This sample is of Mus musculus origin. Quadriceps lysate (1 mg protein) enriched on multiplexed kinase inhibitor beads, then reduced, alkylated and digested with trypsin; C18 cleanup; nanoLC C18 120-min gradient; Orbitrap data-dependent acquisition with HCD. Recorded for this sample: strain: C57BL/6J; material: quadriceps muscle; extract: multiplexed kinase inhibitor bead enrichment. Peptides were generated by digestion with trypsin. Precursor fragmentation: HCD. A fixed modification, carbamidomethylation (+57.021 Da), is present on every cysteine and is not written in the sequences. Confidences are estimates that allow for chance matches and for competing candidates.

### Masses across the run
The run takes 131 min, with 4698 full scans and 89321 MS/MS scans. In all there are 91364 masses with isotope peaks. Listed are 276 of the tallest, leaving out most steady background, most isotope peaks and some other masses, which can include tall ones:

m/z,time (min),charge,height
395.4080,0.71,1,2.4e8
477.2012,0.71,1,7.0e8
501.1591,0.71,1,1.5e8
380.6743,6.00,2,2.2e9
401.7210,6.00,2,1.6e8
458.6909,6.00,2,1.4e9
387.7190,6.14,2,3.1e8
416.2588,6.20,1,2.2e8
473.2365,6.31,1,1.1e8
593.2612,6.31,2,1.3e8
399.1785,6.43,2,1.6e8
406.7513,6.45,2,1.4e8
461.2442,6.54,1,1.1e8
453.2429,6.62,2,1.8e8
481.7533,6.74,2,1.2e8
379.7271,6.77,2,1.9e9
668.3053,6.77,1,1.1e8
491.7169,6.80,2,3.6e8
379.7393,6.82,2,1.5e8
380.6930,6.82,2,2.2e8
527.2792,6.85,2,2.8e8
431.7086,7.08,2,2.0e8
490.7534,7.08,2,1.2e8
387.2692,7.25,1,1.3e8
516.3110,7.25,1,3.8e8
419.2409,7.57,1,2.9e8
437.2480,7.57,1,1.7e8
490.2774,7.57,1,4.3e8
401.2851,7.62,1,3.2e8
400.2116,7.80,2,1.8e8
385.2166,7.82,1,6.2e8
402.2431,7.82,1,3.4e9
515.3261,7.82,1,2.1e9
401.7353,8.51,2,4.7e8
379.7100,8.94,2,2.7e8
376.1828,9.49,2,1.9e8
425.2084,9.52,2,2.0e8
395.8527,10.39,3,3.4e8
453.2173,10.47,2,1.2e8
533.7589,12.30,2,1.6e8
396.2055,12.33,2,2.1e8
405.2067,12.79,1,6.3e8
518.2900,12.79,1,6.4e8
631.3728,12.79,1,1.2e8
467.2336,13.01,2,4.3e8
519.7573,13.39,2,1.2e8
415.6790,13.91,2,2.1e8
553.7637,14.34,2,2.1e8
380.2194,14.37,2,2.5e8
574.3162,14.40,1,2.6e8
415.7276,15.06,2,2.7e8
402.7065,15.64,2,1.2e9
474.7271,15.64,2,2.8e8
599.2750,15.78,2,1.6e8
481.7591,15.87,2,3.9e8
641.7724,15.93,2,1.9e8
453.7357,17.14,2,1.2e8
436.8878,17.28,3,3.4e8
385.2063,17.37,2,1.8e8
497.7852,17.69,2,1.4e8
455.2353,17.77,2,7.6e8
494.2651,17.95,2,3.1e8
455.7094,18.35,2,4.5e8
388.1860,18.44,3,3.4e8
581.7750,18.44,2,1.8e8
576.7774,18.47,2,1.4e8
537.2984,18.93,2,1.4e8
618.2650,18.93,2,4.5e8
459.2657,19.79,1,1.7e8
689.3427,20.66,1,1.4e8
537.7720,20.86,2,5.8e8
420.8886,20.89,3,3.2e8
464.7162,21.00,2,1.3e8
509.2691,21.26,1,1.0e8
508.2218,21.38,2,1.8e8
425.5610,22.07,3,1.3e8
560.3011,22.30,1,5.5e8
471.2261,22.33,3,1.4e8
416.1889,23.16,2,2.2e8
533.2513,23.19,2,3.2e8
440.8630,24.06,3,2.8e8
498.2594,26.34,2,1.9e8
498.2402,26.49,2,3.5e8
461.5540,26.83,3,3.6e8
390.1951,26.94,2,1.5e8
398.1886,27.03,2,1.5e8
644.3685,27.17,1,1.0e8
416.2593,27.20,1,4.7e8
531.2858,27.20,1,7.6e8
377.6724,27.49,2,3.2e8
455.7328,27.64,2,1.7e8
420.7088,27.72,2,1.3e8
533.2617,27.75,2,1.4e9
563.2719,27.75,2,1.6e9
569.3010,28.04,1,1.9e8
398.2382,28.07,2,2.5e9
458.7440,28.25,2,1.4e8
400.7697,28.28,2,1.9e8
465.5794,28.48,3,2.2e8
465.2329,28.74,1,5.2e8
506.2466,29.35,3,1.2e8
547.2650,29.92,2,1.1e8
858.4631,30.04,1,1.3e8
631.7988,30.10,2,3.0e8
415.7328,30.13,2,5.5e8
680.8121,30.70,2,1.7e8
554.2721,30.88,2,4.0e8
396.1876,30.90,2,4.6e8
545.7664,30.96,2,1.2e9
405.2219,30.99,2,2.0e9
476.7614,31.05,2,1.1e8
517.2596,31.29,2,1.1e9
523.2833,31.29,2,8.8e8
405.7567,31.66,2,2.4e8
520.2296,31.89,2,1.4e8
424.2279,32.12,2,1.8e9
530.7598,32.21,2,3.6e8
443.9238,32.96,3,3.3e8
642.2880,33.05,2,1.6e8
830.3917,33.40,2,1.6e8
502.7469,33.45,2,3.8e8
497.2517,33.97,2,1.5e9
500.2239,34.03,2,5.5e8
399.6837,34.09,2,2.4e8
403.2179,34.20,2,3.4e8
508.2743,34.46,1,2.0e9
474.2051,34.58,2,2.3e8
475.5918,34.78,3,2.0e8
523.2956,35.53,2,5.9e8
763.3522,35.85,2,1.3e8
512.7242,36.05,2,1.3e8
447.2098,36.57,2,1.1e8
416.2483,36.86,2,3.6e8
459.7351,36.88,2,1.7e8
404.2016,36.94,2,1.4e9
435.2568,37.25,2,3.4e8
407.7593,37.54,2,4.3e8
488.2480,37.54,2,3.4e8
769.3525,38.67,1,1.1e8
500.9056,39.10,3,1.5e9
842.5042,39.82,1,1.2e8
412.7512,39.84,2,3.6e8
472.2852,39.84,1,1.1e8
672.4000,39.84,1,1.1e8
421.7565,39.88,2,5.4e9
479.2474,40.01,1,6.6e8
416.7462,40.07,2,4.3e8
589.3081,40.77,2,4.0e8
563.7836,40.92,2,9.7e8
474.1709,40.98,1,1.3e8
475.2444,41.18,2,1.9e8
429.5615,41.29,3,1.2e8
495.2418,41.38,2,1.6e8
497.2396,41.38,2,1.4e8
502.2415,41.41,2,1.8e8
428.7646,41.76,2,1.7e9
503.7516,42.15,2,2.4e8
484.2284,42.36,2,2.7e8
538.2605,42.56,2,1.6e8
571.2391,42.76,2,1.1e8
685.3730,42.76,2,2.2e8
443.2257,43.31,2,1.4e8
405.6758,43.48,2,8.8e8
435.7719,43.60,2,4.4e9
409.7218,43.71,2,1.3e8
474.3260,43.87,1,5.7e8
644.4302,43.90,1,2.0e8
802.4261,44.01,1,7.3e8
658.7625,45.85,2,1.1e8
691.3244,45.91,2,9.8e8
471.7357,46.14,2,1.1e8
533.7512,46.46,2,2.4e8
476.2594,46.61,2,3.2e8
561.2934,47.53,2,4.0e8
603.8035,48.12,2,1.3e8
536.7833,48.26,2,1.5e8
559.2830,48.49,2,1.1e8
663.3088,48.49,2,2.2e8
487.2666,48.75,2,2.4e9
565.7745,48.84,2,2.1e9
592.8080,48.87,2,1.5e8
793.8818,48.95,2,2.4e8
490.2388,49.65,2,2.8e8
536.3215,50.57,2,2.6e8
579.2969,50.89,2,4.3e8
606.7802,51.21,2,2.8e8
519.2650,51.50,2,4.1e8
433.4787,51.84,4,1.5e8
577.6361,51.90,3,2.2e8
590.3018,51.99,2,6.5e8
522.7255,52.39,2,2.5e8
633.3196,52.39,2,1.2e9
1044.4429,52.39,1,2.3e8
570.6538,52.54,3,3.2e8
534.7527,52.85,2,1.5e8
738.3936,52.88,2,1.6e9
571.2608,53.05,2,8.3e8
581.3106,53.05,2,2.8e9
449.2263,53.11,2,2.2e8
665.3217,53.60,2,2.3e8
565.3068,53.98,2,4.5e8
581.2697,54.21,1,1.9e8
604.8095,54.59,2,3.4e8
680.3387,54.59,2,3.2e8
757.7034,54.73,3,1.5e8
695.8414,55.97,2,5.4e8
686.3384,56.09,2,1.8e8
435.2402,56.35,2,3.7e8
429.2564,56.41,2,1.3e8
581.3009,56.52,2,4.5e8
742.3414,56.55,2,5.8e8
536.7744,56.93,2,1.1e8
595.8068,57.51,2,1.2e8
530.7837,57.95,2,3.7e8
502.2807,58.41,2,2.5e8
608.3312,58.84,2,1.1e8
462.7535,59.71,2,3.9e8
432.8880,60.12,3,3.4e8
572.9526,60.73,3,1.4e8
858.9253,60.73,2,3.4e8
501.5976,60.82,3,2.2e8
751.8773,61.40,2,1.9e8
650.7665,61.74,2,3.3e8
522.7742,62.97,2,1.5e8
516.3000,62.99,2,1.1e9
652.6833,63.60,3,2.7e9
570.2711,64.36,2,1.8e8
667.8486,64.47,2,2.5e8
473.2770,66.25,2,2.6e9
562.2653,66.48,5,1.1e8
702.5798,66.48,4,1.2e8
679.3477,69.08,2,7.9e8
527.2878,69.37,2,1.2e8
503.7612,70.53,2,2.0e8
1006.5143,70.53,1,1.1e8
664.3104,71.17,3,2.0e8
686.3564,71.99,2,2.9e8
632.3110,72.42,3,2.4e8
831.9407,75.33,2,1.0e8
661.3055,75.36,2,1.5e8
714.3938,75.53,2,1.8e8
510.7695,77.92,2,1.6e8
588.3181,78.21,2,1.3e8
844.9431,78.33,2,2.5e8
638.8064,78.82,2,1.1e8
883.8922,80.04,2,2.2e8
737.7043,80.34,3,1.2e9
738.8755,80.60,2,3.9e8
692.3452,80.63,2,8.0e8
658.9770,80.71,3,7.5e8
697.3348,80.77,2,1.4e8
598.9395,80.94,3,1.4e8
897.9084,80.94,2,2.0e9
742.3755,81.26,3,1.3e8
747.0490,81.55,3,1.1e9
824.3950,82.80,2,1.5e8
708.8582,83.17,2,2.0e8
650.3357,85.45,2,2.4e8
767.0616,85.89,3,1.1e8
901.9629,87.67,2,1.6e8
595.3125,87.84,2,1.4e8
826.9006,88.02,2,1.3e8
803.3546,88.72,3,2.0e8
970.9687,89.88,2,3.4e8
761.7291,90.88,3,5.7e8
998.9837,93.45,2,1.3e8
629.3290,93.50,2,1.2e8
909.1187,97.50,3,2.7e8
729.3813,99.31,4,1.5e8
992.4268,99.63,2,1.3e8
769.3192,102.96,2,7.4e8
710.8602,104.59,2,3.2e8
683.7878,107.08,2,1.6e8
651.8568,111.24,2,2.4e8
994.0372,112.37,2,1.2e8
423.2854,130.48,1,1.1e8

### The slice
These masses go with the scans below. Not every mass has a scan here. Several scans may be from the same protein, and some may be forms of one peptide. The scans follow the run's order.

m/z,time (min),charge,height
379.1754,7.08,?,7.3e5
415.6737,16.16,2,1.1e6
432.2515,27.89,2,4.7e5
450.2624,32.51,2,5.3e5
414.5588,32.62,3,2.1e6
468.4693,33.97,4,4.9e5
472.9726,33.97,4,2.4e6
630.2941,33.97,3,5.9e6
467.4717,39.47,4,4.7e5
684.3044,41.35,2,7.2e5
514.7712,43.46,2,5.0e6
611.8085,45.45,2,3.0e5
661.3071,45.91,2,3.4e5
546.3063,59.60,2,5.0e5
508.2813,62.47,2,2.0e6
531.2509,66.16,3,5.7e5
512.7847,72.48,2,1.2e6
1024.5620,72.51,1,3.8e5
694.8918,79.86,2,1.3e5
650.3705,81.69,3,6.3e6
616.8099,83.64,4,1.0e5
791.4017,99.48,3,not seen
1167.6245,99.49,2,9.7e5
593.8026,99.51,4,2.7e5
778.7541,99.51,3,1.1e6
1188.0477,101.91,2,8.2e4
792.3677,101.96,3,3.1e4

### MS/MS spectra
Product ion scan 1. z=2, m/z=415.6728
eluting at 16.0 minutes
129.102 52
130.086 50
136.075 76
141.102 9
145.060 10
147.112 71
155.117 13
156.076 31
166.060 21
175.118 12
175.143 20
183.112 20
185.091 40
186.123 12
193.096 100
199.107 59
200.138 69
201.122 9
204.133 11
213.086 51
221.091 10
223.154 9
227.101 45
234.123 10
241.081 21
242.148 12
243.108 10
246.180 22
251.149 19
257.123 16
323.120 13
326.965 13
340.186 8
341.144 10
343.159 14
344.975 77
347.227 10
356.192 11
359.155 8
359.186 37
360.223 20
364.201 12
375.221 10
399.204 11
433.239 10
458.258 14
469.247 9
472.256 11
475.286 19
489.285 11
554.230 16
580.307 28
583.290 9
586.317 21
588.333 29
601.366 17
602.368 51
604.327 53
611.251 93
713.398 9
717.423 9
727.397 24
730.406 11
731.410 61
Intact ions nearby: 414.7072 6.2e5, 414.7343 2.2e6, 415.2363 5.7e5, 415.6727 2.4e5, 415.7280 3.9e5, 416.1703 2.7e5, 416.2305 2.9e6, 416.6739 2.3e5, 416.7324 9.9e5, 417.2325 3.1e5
Rank 1: not identified

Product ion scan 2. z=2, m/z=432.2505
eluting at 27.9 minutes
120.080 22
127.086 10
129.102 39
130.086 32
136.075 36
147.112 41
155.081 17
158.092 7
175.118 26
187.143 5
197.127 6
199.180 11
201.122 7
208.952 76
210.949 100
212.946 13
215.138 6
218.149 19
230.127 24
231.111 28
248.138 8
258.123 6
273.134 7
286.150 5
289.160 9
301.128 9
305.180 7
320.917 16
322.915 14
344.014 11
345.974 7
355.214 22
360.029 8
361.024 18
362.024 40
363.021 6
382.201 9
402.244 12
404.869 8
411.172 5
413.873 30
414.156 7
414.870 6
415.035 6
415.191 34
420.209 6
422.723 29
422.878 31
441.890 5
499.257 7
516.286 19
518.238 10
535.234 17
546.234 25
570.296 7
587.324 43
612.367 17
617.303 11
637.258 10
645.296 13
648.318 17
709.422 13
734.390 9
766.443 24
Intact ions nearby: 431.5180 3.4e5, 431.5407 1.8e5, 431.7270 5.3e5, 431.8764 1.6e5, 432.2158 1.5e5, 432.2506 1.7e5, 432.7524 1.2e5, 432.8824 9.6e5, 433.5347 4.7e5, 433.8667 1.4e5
Rank 1: PGPPTGPIK
Match probability: 98%
Alternative assignments: n/a
Protein: Titin (Ttn, A2ASS6)
Peak labels: 127.086 [a2], 129.102 [y1-H2O], 130.086 [y1-NH3], 147.112 [y1], 155.081 [b2], 355.214 [y7^2], 612.367 [y6], 709.422 [y7], 766.443 [y8]

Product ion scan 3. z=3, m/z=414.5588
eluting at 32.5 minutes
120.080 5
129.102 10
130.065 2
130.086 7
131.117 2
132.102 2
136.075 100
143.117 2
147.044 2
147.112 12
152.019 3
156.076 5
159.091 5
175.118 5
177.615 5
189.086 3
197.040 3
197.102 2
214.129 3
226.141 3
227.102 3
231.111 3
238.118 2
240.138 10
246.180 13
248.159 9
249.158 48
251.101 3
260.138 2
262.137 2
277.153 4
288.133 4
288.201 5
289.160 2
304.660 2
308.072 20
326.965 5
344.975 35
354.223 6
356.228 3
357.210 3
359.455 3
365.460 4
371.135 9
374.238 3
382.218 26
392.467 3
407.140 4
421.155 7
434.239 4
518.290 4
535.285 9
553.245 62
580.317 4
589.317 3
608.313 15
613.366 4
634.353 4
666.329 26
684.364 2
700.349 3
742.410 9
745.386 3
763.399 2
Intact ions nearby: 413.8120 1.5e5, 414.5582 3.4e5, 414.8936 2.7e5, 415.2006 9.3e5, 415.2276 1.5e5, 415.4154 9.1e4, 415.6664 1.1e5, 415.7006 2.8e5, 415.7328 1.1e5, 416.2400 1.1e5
Rank 1: GRPAPEVTWTK
Match probability: 99%
Alternative assignments: n/a
Protein: Titin (Ttn, A2ASS6)
Peak labels: 129.102 [y1-H2O], 130.086 [y1-NH3], 147.112 [y1], 159.091 [immonium W], 197.102 [b2-NH3], 214.129 [b2], 240.138 [b5^2], 248.159 [y2], 304.660 [b6^2], 354.223 [a4], 382.218 [b4], 434.239 [y3], 535.285 [y4], 580.317 [a6], 608.313 [b6], 634.353 [y5], 745.386 [y6-H2O], 763.399 [y6]

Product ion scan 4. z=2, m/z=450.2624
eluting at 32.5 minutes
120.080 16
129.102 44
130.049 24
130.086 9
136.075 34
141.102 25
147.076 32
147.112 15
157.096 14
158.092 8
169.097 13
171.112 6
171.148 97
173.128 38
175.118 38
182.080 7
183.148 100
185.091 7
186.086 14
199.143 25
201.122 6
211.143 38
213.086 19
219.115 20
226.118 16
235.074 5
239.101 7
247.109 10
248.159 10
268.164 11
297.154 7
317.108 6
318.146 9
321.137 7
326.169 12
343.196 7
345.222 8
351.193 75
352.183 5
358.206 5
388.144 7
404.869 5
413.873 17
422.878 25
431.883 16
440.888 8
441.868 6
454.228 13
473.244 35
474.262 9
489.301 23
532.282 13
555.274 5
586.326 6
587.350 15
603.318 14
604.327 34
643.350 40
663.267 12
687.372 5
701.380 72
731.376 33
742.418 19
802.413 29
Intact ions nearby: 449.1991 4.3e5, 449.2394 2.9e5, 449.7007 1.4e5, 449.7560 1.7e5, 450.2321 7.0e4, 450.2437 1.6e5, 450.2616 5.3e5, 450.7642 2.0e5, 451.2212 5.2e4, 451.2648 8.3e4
Rank 1: VVPDLQTK
Match probability: 99%
Alternative assignments: n/a
Protein: Titin (Ttn, A2ASS6)
Peak labels: 129.102 [y1-H2O], 130.086 [y1-NH3], 147.112 [y1], 171.148 [a2], 199.143 [b2], 248.159 [y2], 326.169 [int. PDL], 343.196 [int. LQT], 351.193 [y6^2], 358.206 [y3-H2O], 454.228 [int. PDLQ], 489.301 [y4], 555.274 [int. PDLQT], 604.327 [y5], 701.380 [y6]

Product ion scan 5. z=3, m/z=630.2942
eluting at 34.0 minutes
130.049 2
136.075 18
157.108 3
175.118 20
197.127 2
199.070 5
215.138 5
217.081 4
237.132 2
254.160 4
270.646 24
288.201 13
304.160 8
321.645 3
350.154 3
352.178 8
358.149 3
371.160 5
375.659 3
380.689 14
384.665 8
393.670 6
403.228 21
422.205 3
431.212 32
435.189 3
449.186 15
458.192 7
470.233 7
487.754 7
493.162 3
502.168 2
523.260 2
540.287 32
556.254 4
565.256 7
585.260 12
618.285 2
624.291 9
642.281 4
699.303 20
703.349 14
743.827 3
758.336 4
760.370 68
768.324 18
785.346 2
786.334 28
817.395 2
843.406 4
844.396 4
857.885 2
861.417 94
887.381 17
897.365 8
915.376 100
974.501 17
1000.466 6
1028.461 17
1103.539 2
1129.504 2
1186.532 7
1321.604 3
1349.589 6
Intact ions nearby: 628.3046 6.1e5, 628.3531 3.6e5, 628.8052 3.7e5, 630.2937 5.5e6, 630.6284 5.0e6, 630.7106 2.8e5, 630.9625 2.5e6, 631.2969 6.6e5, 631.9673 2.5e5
Rank 1: RPTDDGGSEITGYHVER
Match probability: 99%
Alternative assignments: n/a
Protein: Titin (Ttn, A2ASS6)
Peak labels: 136.075 [immonium Y], 157.108 [y1-H2O], 175.118 [y1], 197.127 [int. IT-H2O], 199.070 [int. TD-H2O], 215.138 [int. IT], 217.081 [int. TD], 237.132 [b2-NH3], 254.160 [b2], 270.646 [y4^2], 304.160 [y2], 321.645 [b6^2], 350.154 [b7^2], 352.178 [y5^2], 358.149 [int. GYH], 380.689 [y6^2], 384.665 [b8-H2O^2], 393.670 [b8^2], 403.228 [y3], 422.205 [y7-H2O^2], 431.212 [y7^2], 449.186 [b9-H2O^2], 458.192 [b9^2], 470.233 [b4], 487.754 [y8^2], 523.260 [y4-NH3], 540.287 [y4], 556.254 [b11-H2O^2], 565.256 [b11^2], 585.260 [b5], 624.291 [parent-H2O^3], 642.281 [b6], 699.303 [b7], 703.349 [y5], 743.827 [b14^2], 758.336 [a8], 760.370 [y6], 768.324 [b8-H2O], 786.334 [b8], 843.406 [y7-H2O], 844.396 [y7-NH3], 857.885 [b16^2], 861.417 [y7], 887.381 [a9], 897.365 [b9-H2O], 915.376 [b9], 974.501 [y8], 1000.466 [a10], 1028.461 [b10], 1103.539 [y9], 1129.504 [b11], 1186.532 [b12], 1321.604 [a13], 1349.589 [b13]

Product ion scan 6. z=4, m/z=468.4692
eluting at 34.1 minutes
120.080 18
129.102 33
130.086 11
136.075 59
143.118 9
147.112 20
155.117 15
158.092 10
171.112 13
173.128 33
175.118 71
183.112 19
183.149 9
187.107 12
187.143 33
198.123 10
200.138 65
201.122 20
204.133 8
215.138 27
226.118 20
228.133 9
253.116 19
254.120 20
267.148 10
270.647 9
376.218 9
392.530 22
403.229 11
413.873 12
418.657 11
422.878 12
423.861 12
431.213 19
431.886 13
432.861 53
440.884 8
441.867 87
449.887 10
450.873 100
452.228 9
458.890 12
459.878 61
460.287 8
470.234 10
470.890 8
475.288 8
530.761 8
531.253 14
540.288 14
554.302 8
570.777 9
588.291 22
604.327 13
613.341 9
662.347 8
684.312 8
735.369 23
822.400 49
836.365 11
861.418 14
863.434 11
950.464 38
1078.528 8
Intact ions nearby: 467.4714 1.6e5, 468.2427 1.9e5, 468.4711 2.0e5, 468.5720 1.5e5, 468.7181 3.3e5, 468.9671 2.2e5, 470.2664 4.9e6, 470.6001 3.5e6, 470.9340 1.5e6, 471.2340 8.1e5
Rank 1: RPTDD(-h2o)GGSEITGYHVER
Match probability: 20%
Alternative assignments: RPTDDGGS(-h2o)EITGYHVER 5%; RPTDDGGSE(-h2o)ITGYHVER 5%; RPTD(-h2o)DGGSEITGYHVER 5%
The site of the modification is ambiguous.
Protein: Titin (Ttn, A2ASS6), if the peptide is right
Peak labels, taking the likeliest candidate: 136.075 [immonium Y], 158.092 [y1-NH3], 175.118 [y1], 270.647 [y4^2], 403.229 [y3], 431.213 [y7^2], 452.228 [b4-H2O], 470.234 [b4], 540.288 [y4], 861.418 [y7]

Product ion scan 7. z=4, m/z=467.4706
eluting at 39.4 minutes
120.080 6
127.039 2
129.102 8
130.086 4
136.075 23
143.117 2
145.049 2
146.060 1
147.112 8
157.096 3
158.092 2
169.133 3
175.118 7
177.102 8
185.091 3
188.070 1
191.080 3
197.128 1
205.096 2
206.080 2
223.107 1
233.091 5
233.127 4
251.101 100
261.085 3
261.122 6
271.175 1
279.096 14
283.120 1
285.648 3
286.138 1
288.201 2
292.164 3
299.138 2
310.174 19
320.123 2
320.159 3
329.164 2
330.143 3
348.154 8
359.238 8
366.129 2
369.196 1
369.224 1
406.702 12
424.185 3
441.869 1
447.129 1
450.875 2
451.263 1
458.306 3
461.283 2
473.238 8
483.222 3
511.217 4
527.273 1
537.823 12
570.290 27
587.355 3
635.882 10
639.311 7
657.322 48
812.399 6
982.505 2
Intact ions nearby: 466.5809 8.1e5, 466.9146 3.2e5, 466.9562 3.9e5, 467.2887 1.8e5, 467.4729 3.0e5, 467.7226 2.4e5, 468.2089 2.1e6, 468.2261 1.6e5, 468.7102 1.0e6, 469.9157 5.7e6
Rank 1: SYSTVTTKCHKCTYK as its M+3 isotope
Match probability: 30%
Alternative assignments: n/a
Protein: Titin (Ttn, A2ASS6), if the peptide is right
Peak labels: 129.102 [y1-H2O], 130.086 [y1-NH3], 136.075 [immonium Y], 147.112 [y1], 223.107 [a2], 233.091 [b2-H2O], 251.101 [b2], 292.164 [y2-H2O], 310.174 [y2], 320.123 [b3-H2O], 639.311 [b6]

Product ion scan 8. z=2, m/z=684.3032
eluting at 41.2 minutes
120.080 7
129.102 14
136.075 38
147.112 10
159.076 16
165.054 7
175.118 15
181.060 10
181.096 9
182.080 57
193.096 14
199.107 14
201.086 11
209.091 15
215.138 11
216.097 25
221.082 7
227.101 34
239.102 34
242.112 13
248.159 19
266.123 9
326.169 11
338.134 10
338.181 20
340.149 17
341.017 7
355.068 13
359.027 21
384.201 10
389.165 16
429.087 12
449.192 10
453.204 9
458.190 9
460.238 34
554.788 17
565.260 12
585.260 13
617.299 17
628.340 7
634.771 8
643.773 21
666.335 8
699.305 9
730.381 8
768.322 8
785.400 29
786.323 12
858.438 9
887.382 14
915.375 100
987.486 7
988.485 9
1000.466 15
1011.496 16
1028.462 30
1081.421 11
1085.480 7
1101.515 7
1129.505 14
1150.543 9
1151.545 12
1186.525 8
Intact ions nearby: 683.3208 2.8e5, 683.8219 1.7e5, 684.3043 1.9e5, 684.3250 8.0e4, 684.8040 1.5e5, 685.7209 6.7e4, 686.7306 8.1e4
Relative to scan 5, this peptide measures about 521.27 Da lighter. The peaks in common include scan 5's b7, b8, b9, b9^2, b10, b11, b11^2 and b12. Moved by the same mass: scan 5's y5 to 182.080 (y1 here), y6 to 239.102 (y2 here), y7 to 340.149 (y3 here).
Rank 1: RPTDDGGSEITGY
Match probability: 99%
Alternative assignments: n/a
Protein: Titin (Ttn, A2ASS6)
Peak labels: 136.075 [immonium Y], 182.080 [y1], 239.102 [y2], 338.181 [b3-NH3], 340.149 [y3], 449.192 [b9-H2O^2], 453.204 [b4-NH3], 458.190 [b9^2], 565.260 [b11^2], 585.260 [b5], 699.305 [b7], 768.322 [b8-H2O], 786.323 [b8], 887.382 [a9], 915.375 [b9], 1000.466 [a10], 1028.462 [b10], 1101.515 [a11], 1129.505 [b11], 1186.525 [b12]

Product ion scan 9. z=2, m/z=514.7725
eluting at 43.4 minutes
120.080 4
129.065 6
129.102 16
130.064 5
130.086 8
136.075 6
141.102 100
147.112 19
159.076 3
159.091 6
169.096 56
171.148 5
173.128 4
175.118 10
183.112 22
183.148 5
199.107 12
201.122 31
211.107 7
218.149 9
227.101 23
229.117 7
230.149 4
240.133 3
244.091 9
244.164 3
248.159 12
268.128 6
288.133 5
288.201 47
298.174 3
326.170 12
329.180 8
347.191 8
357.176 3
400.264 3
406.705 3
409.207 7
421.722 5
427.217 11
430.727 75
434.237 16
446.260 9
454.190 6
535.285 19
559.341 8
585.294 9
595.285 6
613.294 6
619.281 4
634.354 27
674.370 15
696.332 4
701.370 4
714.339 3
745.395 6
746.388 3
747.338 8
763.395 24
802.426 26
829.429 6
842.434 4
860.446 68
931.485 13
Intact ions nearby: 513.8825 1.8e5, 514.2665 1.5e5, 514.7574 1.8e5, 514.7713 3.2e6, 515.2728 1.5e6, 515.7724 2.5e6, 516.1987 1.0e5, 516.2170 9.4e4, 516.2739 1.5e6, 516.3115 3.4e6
Compared with scan 3, this peptide measures about 213.12 Da lighter. Recurring here: scan 3's y1, y2, y3, y4, y5 and y6. Shifted by that mass: scan 3's b4 to 169.096 (b2 here).
Rank 1: PAPEVTWTK
Match probability: 99%
Alternative assignments: n/a
Protein: Titin (Ttn, A2ASS6)
Peak labels: 129.102 [y1-H2O], 130.086 [y1-NH3], 141.102 [a2], 147.112 [y1], 159.091 [immonium W], 169.096 [b2], 173.128 [int. VT-CO], 183.112 [int. VT-H2O], 199.107 [int. PE-CO], 201.122 [int. VT], 211.107 [int. EV-H2O], 227.101 [int. PE], 229.117 [int. EV], 230.149 [y2-H2O], 248.159 [y2], 288.133 [int. TW], 326.170 [int. PEV], 421.722 [y7-H2O^2], 427.217 [int. PEVT], 430.727 [y7^2], 434.237 [y3], 535.285 [y4], 613.294 [int. PEVTW], 634.354 [y5], 714.339 [int. PEVTWT], 763.395 [y6], 842.434 [y7-H2O], 860.446 [y7], 931.485 [y8]

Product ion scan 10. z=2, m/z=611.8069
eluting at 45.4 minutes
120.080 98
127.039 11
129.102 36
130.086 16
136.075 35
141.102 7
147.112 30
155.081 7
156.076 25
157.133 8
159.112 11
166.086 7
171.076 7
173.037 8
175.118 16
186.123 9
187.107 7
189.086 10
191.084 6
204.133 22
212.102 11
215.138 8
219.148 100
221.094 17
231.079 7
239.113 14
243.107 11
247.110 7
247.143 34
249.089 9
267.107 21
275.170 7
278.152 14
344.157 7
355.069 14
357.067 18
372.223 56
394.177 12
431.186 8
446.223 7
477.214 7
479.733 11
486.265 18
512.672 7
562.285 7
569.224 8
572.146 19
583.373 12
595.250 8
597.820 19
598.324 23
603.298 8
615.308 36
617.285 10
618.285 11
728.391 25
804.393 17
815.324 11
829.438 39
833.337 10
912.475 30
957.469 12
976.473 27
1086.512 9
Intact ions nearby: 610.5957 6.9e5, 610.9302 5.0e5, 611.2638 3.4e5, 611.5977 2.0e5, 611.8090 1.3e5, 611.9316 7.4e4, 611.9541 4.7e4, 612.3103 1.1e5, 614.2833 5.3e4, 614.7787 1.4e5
Rank 1: FVM(ox)TIENPAGK
Match probability: 99%
Alternative assignments: n/a
Protein: Titin (Ttn, A2ASS6)
Peak labels: 120.080 [immonium F], 129.102 [y1-H2O], 130.086 [y1-NH3], 147.112 [y1], 186.123 [y2-H2O], 187.107 [y2-NH3], 204.133 [y2], 212.102 [int. NP], 215.138 [int. TI], 219.148 [a2], 221.094 [int. M(ox)T-CO], 231.079 [int. M(ox)T-H2O], 247.110 [int. VM(ox)], 247.143 [b2], 249.089 [int. M(ox)T], 275.170 [y3], 372.223 [y4], 394.177 [b3], 477.214 [b4-H2O], 479.733 [y9-H2O^2], 486.265 [y5], 603.298 [parent-NH3^2], 615.308 [y6], 728.391 [y7], 829.438 [y8], 912.475 [y9-CH4SO], 976.473 [y9]

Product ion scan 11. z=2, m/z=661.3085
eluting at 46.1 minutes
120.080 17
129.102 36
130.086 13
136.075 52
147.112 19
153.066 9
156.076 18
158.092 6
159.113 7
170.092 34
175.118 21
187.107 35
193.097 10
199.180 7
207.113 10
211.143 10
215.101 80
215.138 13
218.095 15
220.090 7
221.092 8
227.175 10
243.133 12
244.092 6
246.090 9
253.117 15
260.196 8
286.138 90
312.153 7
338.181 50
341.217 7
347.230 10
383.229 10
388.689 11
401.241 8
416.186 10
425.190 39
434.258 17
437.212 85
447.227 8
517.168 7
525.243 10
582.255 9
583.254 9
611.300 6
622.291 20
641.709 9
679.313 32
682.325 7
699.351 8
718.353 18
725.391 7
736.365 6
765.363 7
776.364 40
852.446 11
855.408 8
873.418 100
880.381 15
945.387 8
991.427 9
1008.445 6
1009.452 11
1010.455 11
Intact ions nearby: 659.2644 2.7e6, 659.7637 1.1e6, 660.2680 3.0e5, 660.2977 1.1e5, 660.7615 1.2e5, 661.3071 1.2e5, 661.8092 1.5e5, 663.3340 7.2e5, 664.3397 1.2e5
Rank 1: DVAYPPGPPSNAH
Match probability: 99%
Alternative assignments: n/a
Protein: Titin (Ttn, A2ASS6)
Peak labels: 136.075 [immonium Y], 156.076 [y1], 187.107 [a2], 215.101 [b2], 286.138 [b3], 388.689 [y8^2], 437.212 [y9^2], 525.243 [y5], 622.291 [y6], 679.313 [y7], 776.364 [y8], 855.408 [y9-H2O], 873.418 [y9]

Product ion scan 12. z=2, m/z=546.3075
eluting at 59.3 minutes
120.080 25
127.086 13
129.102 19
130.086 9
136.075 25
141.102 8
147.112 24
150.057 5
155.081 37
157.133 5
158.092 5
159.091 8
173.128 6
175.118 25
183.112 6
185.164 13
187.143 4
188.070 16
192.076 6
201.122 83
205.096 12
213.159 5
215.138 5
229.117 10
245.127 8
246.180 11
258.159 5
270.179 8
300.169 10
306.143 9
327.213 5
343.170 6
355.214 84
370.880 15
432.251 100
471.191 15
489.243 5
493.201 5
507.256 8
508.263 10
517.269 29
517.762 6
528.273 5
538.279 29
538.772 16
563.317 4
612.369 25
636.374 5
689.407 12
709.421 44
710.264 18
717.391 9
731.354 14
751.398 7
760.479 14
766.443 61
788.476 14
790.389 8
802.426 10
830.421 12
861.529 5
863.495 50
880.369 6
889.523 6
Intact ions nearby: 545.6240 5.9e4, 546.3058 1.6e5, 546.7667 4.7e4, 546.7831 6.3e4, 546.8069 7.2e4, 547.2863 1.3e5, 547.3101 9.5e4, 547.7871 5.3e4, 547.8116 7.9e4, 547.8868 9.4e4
Relative to scan 2, this peptide measures about 228.11 Da heavier. Shared peaks include that scan's y1, y6, y7, y7^2 and y8.
Rank 1: DIPGPPTGPIK
Match probability: 99%
Alternative assignments: n/a
Protein: Titin (Ttn, A2ASS6)
Peak labels: 127.086 [int. PG-CO], 129.102 [y1-H2O], 130.086 [y1-NH3], 147.112 [y1], 155.081 [int. PG], 201.122 [a2], 229.117 [b2], 258.159 [y5^2], 355.214 [y7^2], 432.251 [y9^2], 507.256 [int. PGPPTG], 563.317 [int. PPTGPI], 612.369 [y6], 709.421 [y7], 766.443 [y8], 863.495 [y9]

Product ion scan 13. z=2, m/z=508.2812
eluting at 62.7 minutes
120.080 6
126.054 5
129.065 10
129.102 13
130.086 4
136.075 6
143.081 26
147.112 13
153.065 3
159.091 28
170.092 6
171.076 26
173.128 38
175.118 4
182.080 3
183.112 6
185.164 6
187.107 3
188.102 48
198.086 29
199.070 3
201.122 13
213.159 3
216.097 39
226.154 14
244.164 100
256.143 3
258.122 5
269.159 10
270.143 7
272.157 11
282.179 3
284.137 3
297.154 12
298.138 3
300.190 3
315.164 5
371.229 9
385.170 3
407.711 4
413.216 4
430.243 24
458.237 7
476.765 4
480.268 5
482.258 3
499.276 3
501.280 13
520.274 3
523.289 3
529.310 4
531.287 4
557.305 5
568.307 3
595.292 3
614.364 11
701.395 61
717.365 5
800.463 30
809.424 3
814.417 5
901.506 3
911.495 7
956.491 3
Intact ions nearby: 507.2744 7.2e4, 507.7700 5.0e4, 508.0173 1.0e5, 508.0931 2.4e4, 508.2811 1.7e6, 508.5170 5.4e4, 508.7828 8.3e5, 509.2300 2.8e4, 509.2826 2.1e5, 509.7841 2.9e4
Rank 1: NTVSLAWPK
Match probability: 99%
Alternative assignments: n/a
Protein: Titin (Ttn, A2ASS6)
Peak labels: 129.102 [y1-H2O], 130.086 [y1-NH3], 147.112 [y1], 159.091 [immonium W], 173.128 [int. TV-CO], 183.112 [int. TV-H2O], 187.107 [int. VS], 188.102 [a2], 198.086 [b2-H2O], 199.070 [b2-NH3], 201.122 [int. TV], 216.097 [b2], 226.154 [y2-H2O], 244.164 [y2], 256.143 [int. WP-CO], 258.122 [int. AW], 272.157 [int. SLA], 282.179 [int. VSL-H2O], 284.137 [int. WP], 297.154 [b3-H2O], 298.138 [b3-NH3], 300.190 [int. VSL], 315.164 [b3], 371.229 [int. VSLA], 385.170 [b4-NH3], 413.216 [y3-NH3], 430.243 [y3], 458.237 [int. SLAW], 499.276 [parent-H2O^2], 501.280 [y4], 568.307 [b6-H2O], 614.364 [y5], 701.395 [y6], 800.463 [y7], 901.506 [y8]

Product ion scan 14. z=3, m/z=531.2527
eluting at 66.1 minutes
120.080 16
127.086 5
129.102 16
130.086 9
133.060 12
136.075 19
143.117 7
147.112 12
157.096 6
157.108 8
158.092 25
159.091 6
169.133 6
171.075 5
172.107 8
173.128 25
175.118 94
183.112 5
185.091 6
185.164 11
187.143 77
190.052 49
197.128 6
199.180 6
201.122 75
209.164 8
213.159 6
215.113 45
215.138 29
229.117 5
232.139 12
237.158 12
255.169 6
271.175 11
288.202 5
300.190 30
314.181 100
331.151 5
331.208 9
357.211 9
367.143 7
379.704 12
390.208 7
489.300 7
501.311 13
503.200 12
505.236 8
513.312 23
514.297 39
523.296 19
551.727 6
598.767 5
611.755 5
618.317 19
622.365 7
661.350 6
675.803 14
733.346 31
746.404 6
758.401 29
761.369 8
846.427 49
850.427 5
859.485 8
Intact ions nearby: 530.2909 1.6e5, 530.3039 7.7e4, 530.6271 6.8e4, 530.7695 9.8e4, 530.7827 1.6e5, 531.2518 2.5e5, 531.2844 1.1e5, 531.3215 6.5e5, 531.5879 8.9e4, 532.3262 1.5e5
Rank 1: AGIGPPSDASNPVLMK plus a calcium ion in place of two protons (+37.947 Da), site not determined
Match probability: 40%
Alternative assignments: n/a
Protein: Titin (Ttn, A2ASS6), if the peptide is right
Peak labels: 129.102 [y1-H2O], 130.086 [y1-NH3], 147.112 [y1], 598.767 [y11^2], 675.803 [y13^2], 859.485 [y8]

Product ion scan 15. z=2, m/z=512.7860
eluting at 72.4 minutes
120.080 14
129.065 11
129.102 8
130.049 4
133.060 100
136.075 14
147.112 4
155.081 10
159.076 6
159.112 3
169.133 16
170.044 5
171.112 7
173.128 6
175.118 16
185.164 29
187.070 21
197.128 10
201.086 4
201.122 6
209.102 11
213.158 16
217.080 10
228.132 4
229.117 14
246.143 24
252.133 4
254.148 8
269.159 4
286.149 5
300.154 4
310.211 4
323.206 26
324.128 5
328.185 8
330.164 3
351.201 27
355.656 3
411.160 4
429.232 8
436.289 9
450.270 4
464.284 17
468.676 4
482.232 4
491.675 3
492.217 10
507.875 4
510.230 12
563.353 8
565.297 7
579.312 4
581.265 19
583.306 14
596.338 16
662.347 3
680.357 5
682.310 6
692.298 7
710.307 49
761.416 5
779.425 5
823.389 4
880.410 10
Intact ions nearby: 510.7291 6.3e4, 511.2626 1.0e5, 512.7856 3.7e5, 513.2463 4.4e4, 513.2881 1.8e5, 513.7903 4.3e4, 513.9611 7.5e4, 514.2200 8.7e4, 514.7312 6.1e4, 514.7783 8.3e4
Rank 1: VLDTPGPVLN
Match probability: 99%
Alternative assignments: n/a
Protein: Titin (Ttn, A2ASS6)
Peak labels: 133.060 [y1], 185.164 [a2], 213.158 [b2], 228.132 [y2-H2O], 229.117 [y2-NH3], 246.143 [y2], 252.133 [int. PGP], 254.148 [int. GPV], 310.211 [int. PVL], 328.185 [b3], 330.164 [int. LDT], 351.201 [int. PGPV], 429.232 [b4], 464.284 [int. PGPVL], 565.297 [b6-H2O], 579.312 [y6-NH3], 583.306 [b6], 596.338 [y6], 662.347 [b7-H2O], 680.357 [b7], 761.416 [b8-H2O], 779.425 [b8]

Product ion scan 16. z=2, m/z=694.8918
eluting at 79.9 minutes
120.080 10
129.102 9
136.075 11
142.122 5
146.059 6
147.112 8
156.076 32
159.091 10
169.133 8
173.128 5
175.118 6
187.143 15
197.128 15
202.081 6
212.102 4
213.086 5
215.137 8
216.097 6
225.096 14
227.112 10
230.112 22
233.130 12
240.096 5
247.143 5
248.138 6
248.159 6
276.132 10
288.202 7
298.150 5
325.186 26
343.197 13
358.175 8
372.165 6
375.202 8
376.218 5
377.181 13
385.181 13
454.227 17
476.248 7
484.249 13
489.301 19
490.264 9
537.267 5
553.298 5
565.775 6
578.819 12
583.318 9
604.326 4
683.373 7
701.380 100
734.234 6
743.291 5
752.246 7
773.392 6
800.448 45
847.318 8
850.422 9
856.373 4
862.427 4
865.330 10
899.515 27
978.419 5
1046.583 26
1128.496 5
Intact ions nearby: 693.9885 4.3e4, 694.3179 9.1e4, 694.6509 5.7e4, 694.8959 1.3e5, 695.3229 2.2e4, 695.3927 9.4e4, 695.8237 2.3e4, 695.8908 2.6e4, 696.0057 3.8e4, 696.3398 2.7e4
Relative to scan 4, this peptide measures about 489.26 Da heavier. The peaks in common include that scan's y1, y2, y4, y5 and y6.
Rank 1: ITQFVVPDLQTK
Match probability: 99%
Alternative assignments: n/a
Protein: Titin (Ttn, A2ASS6)
Peak labels: 120.080 [immonium F], 129.102 [y1-H2O], 147.112 [y1], 187.143 [a2], 197.128 [b2-H2O], 212.102 [int. TQ-H2O], 213.086 [int. PD], 215.137 [b2], 230.112 [int. TQ], 247.143 [int. FV], 248.138 [int. QF-CO], 248.159 [y2], 276.132 [int. QF], 325.186 [b3-H2O], 343.197 [b3], 375.202 [int. QFV], 376.218 [y3], 377.181 [int. TQF], 454.227 [int. PDLQ], 476.248 [int. TQFV], 489.301 [y4], 490.264 [b4], 578.819 [y10-H2O^2], 604.326 [y5], 683.373 [y6-H2O], 701.380 [y6], 800.448 [y7], 899.515 [y8], 1046.583 [y9]

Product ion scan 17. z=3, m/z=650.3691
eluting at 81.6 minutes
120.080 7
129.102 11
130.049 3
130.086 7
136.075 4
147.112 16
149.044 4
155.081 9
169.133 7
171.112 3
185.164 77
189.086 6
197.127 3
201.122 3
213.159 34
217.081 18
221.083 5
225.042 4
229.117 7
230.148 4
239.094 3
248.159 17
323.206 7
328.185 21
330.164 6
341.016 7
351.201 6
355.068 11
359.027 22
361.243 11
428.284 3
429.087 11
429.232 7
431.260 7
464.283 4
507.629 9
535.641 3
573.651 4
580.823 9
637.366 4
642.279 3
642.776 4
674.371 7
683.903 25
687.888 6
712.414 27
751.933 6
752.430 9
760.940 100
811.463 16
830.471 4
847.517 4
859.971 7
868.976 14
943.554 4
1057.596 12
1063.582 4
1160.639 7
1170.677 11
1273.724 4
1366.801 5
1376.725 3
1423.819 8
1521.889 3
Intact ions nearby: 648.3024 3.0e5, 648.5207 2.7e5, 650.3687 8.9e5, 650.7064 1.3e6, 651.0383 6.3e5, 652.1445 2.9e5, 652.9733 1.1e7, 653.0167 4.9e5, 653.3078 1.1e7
Relative to scan 15, the neutral mass is about 924.53 Da heavier. Shared peaks include scan 15's b2, b3 and b4. Shifted by that mass: that scan's y1 to 1057.596 (y9 here), y2 to 1170.677 (y10 here).
Rank 1: VLDTPGPVLNLRPTDITK
Match probability: 99%
Alternative assignments: n/a
Protein: Titin (Ttn, A2ASS6)
Peak labels: 129.102 [y1-H2O], 130.086 [y1-NH3], 147.112 [y1], 155.081 [int. PG], 169.133 [int. PV-CO], 185.164 [a2], 189.086 [int. DT-CO], 197.127 [int. PV], 201.122 [int. LD-CO], 213.159 [b2], 217.081 [int. DT], 229.117 [int. LD], 230.148 [y2-H2O], 248.159 [y2], 328.185 [b3], 330.164 [int. LDT], 351.201 [int. PGPV], 361.243 [y3], 429.232 [b4], 464.283 [int. PGPVL], 674.371 [y6], 683.903 [y12^2], 712.414 [y13^2], 751.933 [y14-H2O^2], 752.430 [y14-NH3^2], 760.940 [y14^2], 811.463 [y15^2], 830.471 [y7], 859.971 [y16-H2O^2], 868.976 [y16^2], 943.554 [y8], 1057.596 [y9], 1170.677 [y10], 1366.801 [y12], 1423.819 [y13]

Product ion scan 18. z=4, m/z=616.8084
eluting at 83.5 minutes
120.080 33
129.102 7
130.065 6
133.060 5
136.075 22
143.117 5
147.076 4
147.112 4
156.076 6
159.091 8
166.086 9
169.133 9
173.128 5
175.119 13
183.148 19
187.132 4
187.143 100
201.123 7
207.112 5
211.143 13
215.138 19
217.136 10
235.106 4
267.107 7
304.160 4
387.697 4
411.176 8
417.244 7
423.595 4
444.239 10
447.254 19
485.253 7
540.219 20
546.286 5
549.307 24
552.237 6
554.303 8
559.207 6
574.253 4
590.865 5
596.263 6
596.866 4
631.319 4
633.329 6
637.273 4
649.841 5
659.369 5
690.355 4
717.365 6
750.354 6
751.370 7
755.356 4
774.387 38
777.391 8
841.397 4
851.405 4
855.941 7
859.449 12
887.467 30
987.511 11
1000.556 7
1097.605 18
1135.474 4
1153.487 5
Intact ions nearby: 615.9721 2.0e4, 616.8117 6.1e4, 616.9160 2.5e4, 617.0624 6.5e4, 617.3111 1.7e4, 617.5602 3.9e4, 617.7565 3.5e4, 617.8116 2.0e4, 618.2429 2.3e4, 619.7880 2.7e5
Rank 1: TISWHEPLSDGGSPILGYHIER
Match probability: 99%
Alternative assignments: n/a
Protein: Titin (Ttn, A2ASS6)
Peak labels: 136.075 [immonium Y], 159.091 [immonium W], 173.128 [int. IS-CO], 175.119 [y1], 183.148 [int. PL-CO], 187.143 [a2], 201.123 [int. IS], 211.143 [int. PL], 215.138 [b2], 267.107 [int. HE], 304.160 [y2], 387.697 [y6^2], 411.176 [int. SWH], 417.244 [y3], 444.239 [y7^2], 540.219 [int. SWHE], 549.307 [y9^2], 554.303 [y4], 649.841 [y12^2], 717.365 [y5], 774.387 [y6], 851.405 [b7], 855.941 [y16^2], 887.467 [y7], 1000.556 [y8], 1097.605 [y9]

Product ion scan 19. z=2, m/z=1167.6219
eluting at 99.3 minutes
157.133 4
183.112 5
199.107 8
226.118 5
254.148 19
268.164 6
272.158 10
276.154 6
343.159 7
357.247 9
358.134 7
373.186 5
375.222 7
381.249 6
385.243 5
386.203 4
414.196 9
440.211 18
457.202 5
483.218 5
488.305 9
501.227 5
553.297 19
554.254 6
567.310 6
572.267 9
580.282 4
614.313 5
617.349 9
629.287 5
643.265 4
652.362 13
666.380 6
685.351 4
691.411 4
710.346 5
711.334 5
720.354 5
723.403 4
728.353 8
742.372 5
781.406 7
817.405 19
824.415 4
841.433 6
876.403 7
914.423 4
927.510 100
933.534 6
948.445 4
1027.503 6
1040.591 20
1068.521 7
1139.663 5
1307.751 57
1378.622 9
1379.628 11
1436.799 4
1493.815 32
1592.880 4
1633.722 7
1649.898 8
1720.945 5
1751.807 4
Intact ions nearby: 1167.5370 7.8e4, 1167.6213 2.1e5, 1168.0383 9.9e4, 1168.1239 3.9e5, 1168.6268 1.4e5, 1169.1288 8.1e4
Rank 1: ISAINDAGVGEPAVIPNVEIVEK
Match probability: 99%
Alternative assignments: n/a
Protein: Titin (Ttn, A2ASS6)
Peak labels: 183.112 [b2-H2O], 254.148 [b3-H2O], 268.164 [int. PAV], 272.158 [b3], 276.154 [y2], 343.159 [int. IND], 357.247 [a4], 358.134 [int. NDAG], 375.222 [y3], 381.249 [int. PAVI], 385.243 [b4], 386.203 [int. SAIN], 414.196 [int. AIND], 440.211 [int. PNVE], 488.305 [y4], 553.297 [int. PNVEI], 614.313 [b6], 617.349 [y5], 652.362 [int. PNVEIV], 685.351 [b7], 742.372 [b8], 824.415 [b9-NH3], 841.433 [b9], 927.510 [y8], 1027.503 [b11], 1040.591 [y9], 1139.663 [y10], 1307.751 [y12], 1436.799 [y13], 1493.815 [y14], 1592.880 [y15], 1649.898 [y16], 1720.945 [y17]
Apparently also in the isolation window: AEPTPSPQFPFADMPPPDTYK (2+), giving 720.354 [y6], 817.405 [y7], 948.445 [y8], 1378.622 [y12]

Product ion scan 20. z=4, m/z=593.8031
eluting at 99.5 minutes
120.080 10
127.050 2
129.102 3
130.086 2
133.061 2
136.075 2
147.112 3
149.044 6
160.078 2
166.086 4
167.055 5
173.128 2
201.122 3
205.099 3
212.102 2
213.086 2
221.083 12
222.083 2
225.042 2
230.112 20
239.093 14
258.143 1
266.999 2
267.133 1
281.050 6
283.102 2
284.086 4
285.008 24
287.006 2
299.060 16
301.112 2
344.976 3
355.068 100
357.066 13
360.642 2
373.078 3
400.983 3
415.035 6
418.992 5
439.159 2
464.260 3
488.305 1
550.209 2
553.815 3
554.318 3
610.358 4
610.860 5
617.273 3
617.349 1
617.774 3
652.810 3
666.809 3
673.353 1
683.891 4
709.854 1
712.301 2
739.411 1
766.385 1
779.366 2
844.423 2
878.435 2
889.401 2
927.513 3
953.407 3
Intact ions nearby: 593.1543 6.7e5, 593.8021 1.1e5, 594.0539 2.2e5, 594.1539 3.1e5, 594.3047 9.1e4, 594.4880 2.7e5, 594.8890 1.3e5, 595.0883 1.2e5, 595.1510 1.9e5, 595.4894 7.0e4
Rank 1: ISAINDAGVGEPAVIPNVEIVEK, carrying a calcium ion in place of two protons (+37.947 Da) at an undetermined site
Match probability: 40%
Alternative assignments: n/a
Protein: Titin (Ttn, A2ASS6), if the peptide is right
Peak labels: 129.102 [y1-H2O], 130.086 [y1-NH3], 147.112 [y1], 173.128 [a2], 201.122 [b2], 258.143 [y2-H2O], 464.260 [y8^2], 488.305 [y4], 617.349 [y5], 766.385 [y14^2], 844.423 [y16^2], 927.513 [y8]

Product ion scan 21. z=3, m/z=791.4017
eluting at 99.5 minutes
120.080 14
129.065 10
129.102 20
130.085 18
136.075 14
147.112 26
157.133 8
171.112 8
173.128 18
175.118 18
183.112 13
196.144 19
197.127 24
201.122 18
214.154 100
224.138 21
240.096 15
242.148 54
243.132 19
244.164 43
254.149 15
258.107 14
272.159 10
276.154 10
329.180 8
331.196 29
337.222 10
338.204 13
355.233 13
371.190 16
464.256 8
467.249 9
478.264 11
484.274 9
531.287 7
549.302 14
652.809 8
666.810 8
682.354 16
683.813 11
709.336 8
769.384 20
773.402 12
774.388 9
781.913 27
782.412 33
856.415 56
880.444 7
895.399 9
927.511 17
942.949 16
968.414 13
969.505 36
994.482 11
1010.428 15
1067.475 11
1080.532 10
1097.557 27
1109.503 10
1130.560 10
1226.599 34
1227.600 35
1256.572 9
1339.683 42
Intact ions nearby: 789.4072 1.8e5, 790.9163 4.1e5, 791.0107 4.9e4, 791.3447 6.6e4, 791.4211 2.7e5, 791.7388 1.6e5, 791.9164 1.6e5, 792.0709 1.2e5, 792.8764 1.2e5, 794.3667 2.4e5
Rank 1: ISAINDAGVGEPAVIPNVEIVEK with a calcium ion in place of two protons (+37.947 Da) (unlocalised)
Match probability: 40%
Alternative assignments: n/a
Protein: Titin (Ttn, A2ASS6), if the peptide is right
Peak labels: 129.102 [y1-H2O], 130.085 [y1-NH3], 147.112 [y1], 173.128 [a2], 183.112 [b2-H2O], 201.122 [b2], 244.164 [a3], 254.149 [b3-H2O], 272.159 [b3], 276.154 [y2], 464.256 [y8^2], 880.444 [b10-H2O], 927.511 [y8], 994.482 [y19^2]

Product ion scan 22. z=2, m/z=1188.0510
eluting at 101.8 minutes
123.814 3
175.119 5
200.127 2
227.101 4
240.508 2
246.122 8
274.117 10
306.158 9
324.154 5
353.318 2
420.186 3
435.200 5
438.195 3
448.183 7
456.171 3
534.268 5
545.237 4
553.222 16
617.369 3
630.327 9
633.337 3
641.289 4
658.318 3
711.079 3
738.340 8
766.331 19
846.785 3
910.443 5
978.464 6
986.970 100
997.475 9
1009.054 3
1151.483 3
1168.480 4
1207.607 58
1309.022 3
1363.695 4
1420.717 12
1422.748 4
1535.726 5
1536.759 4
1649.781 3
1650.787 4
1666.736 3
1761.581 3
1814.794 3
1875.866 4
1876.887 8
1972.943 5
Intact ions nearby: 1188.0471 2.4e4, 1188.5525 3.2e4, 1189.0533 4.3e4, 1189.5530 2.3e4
Rank 1: SWEPPENDGGVPISNYVVEMR
Match probability: 99%
Alternative assignments: n/a
Protein: Titin (Ttn, A2ASS6)
Peak labels: 175.119 [y1], 227.101 [int. EP], 246.122 [a2], 274.117 [b2], 306.158 [y2], 324.154 [int. EPP], 435.200 [y3], 438.195 [int. PPEN], 456.171 [int. PEND], 534.268 [y4], 553.222 [int. PPEND], 633.337 [y5], 910.443 [y7], 978.464 [y18-NH3^2], 986.970 [y18^2], 997.475 [y8], 1168.480 [b11], 1207.607 [y10], 1363.695 [y12], 1420.717 [y13], 1535.726 [y14], 1649.781 [y15], 1650.787 [y15 13C], 1875.866 [y17], 1972.943 [y18]

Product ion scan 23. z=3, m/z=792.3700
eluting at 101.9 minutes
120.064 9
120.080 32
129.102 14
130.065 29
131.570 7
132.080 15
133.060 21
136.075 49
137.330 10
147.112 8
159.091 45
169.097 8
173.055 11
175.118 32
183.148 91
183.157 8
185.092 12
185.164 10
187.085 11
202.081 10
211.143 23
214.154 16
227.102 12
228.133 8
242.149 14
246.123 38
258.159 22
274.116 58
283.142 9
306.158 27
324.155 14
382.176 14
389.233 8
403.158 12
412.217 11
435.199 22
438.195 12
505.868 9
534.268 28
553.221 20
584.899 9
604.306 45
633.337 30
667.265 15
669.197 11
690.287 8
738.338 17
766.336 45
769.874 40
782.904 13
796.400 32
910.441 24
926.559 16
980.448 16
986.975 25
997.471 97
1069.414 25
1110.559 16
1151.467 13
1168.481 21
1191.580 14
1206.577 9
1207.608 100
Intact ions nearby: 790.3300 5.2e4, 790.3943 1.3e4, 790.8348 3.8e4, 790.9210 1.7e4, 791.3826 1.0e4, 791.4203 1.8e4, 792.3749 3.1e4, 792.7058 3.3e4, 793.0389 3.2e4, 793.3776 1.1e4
Same neutral mass as scan 22, at another charge and at about the same time. Recurring here: that scan's y2, y3, y4, y5, y7, y8, y10 and y18^2.
Rank 1: SWEPPENDGGVPISNYVVEMR
Match probability: 99%
Alternative assignments: n/a
Protein: Titin (Ttn, A2ASS6)
Peak labels: 136.075 [immonium Y], 159.091 [immonium W], 173.055 [int. DG], 175.118 [y1], 183.148 [int. PI-CO], 202.081 [int. SN], 211.143 [int. PI], 227.102 [int. EP], 246.123 [a2], 274.116 [b2], 306.158 [y2], 324.155 [int. EPP], 403.158 [b3], 412.217 [int. PISN], 435.199 [y3], 438.195 [int. PPEN], 534.268 [y4], 553.221 [int. PPEND], 604.306 [y10^2], 633.337 [y5], 796.400 [y6], 910.441 [y7], 980.448 [y8-NH3], 986.975 [y18^2], 997.471 [y8], 1069.414 [b10], 1110.559 [y9], 1151.467 [b11-NH3], 1168.481 [b11], 1207.608 [y10]

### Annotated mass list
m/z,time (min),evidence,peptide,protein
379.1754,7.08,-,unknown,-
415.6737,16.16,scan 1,unknown,-
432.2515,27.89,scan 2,PGPPTGPIK,Ttn
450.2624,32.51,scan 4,VVPDLQTK,Ttn
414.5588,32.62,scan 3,GRPAPEVTWTK,Ttn
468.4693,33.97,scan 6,RPTDD(-h2o)GGSEITGYHVER (only a guess),"Ttn, if the peptide is right"
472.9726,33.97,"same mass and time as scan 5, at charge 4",RPTDDGGSEITGYHVER,Ttn
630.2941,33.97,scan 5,RPTDDGGSEITGYHVER,Ttn
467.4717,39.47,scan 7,SYSTVTTKCHKCTYK as its M+3 isotope (only a guess),"Ttn, if the peptide is right"
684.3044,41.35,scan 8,RPTDDGGSEITGY,Ttn
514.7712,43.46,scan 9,PAPEVTWTK,Ttn
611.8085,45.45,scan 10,FVM(ox)TIENPAGK,Ttn
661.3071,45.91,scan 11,DVAYPPGPPSNAH,Ttn
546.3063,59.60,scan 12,DIPGPPTGPIK,Ttn
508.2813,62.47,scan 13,NTVSLAWPK,Ttn
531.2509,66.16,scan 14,AGIGPPSDASNPVLMK with a calcium ion in place of two protons (+37.947 Da); the site is not settled (only a guess),"Ttn, if the peptide is right"
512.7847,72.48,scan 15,VLDTPGPVLN,Ttn
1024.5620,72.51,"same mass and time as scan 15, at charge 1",VLDTPGPVLN,Ttn
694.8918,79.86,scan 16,ITQFVVPDLQTK,Ttn
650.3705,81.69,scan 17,VLDTPGPVLNLRPTDITK,Ttn
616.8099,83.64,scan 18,TISWHEPLSDGGSPILGYHIER,Ttn
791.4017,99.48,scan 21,ISAINDAGVGEPAVIPNVEIVEK with a calcium ion in place of two protons (+37.947 Da) (unlocalised) (only a guess),"Ttn, if the peptide is right"
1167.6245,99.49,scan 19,ISAINDAGVGEPAVIPNVEIVEK,Ttn
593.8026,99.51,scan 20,ISAINDAGVGEPAVIPNVEIVEK with a calcium ion in place of two protons (+37.947 Da); the site is not settled (only a guess),"Ttn, if the peptide is right"
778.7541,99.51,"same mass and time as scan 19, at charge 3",ISAINDAGVGEPAVIPNVEIVEK,Ttn
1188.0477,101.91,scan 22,SWEPPENDGGVPISNYVVEMR,Ttn
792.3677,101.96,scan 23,SWEPPENDGGVPISNYVVEMR,Ttn

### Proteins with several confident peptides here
- Scans 2, 3, 4, 5, 8, 9, 10, 11, 12, 13, 15, 16, 17, 18, 19, 22 and 23: 16 peptides of Titin (Ttn, A2ASS6). These scans cover residues 22383-22399, 22457-22469, 22519-22530, 22537-22559, 22591-22601, 22634-22644, 22653-22670, 22768-22776, 22946-22956, 22968-22988 and 23065-23086 of its 35213 residues. Scans 6, 7, 14, 20 and 21 may belong here too.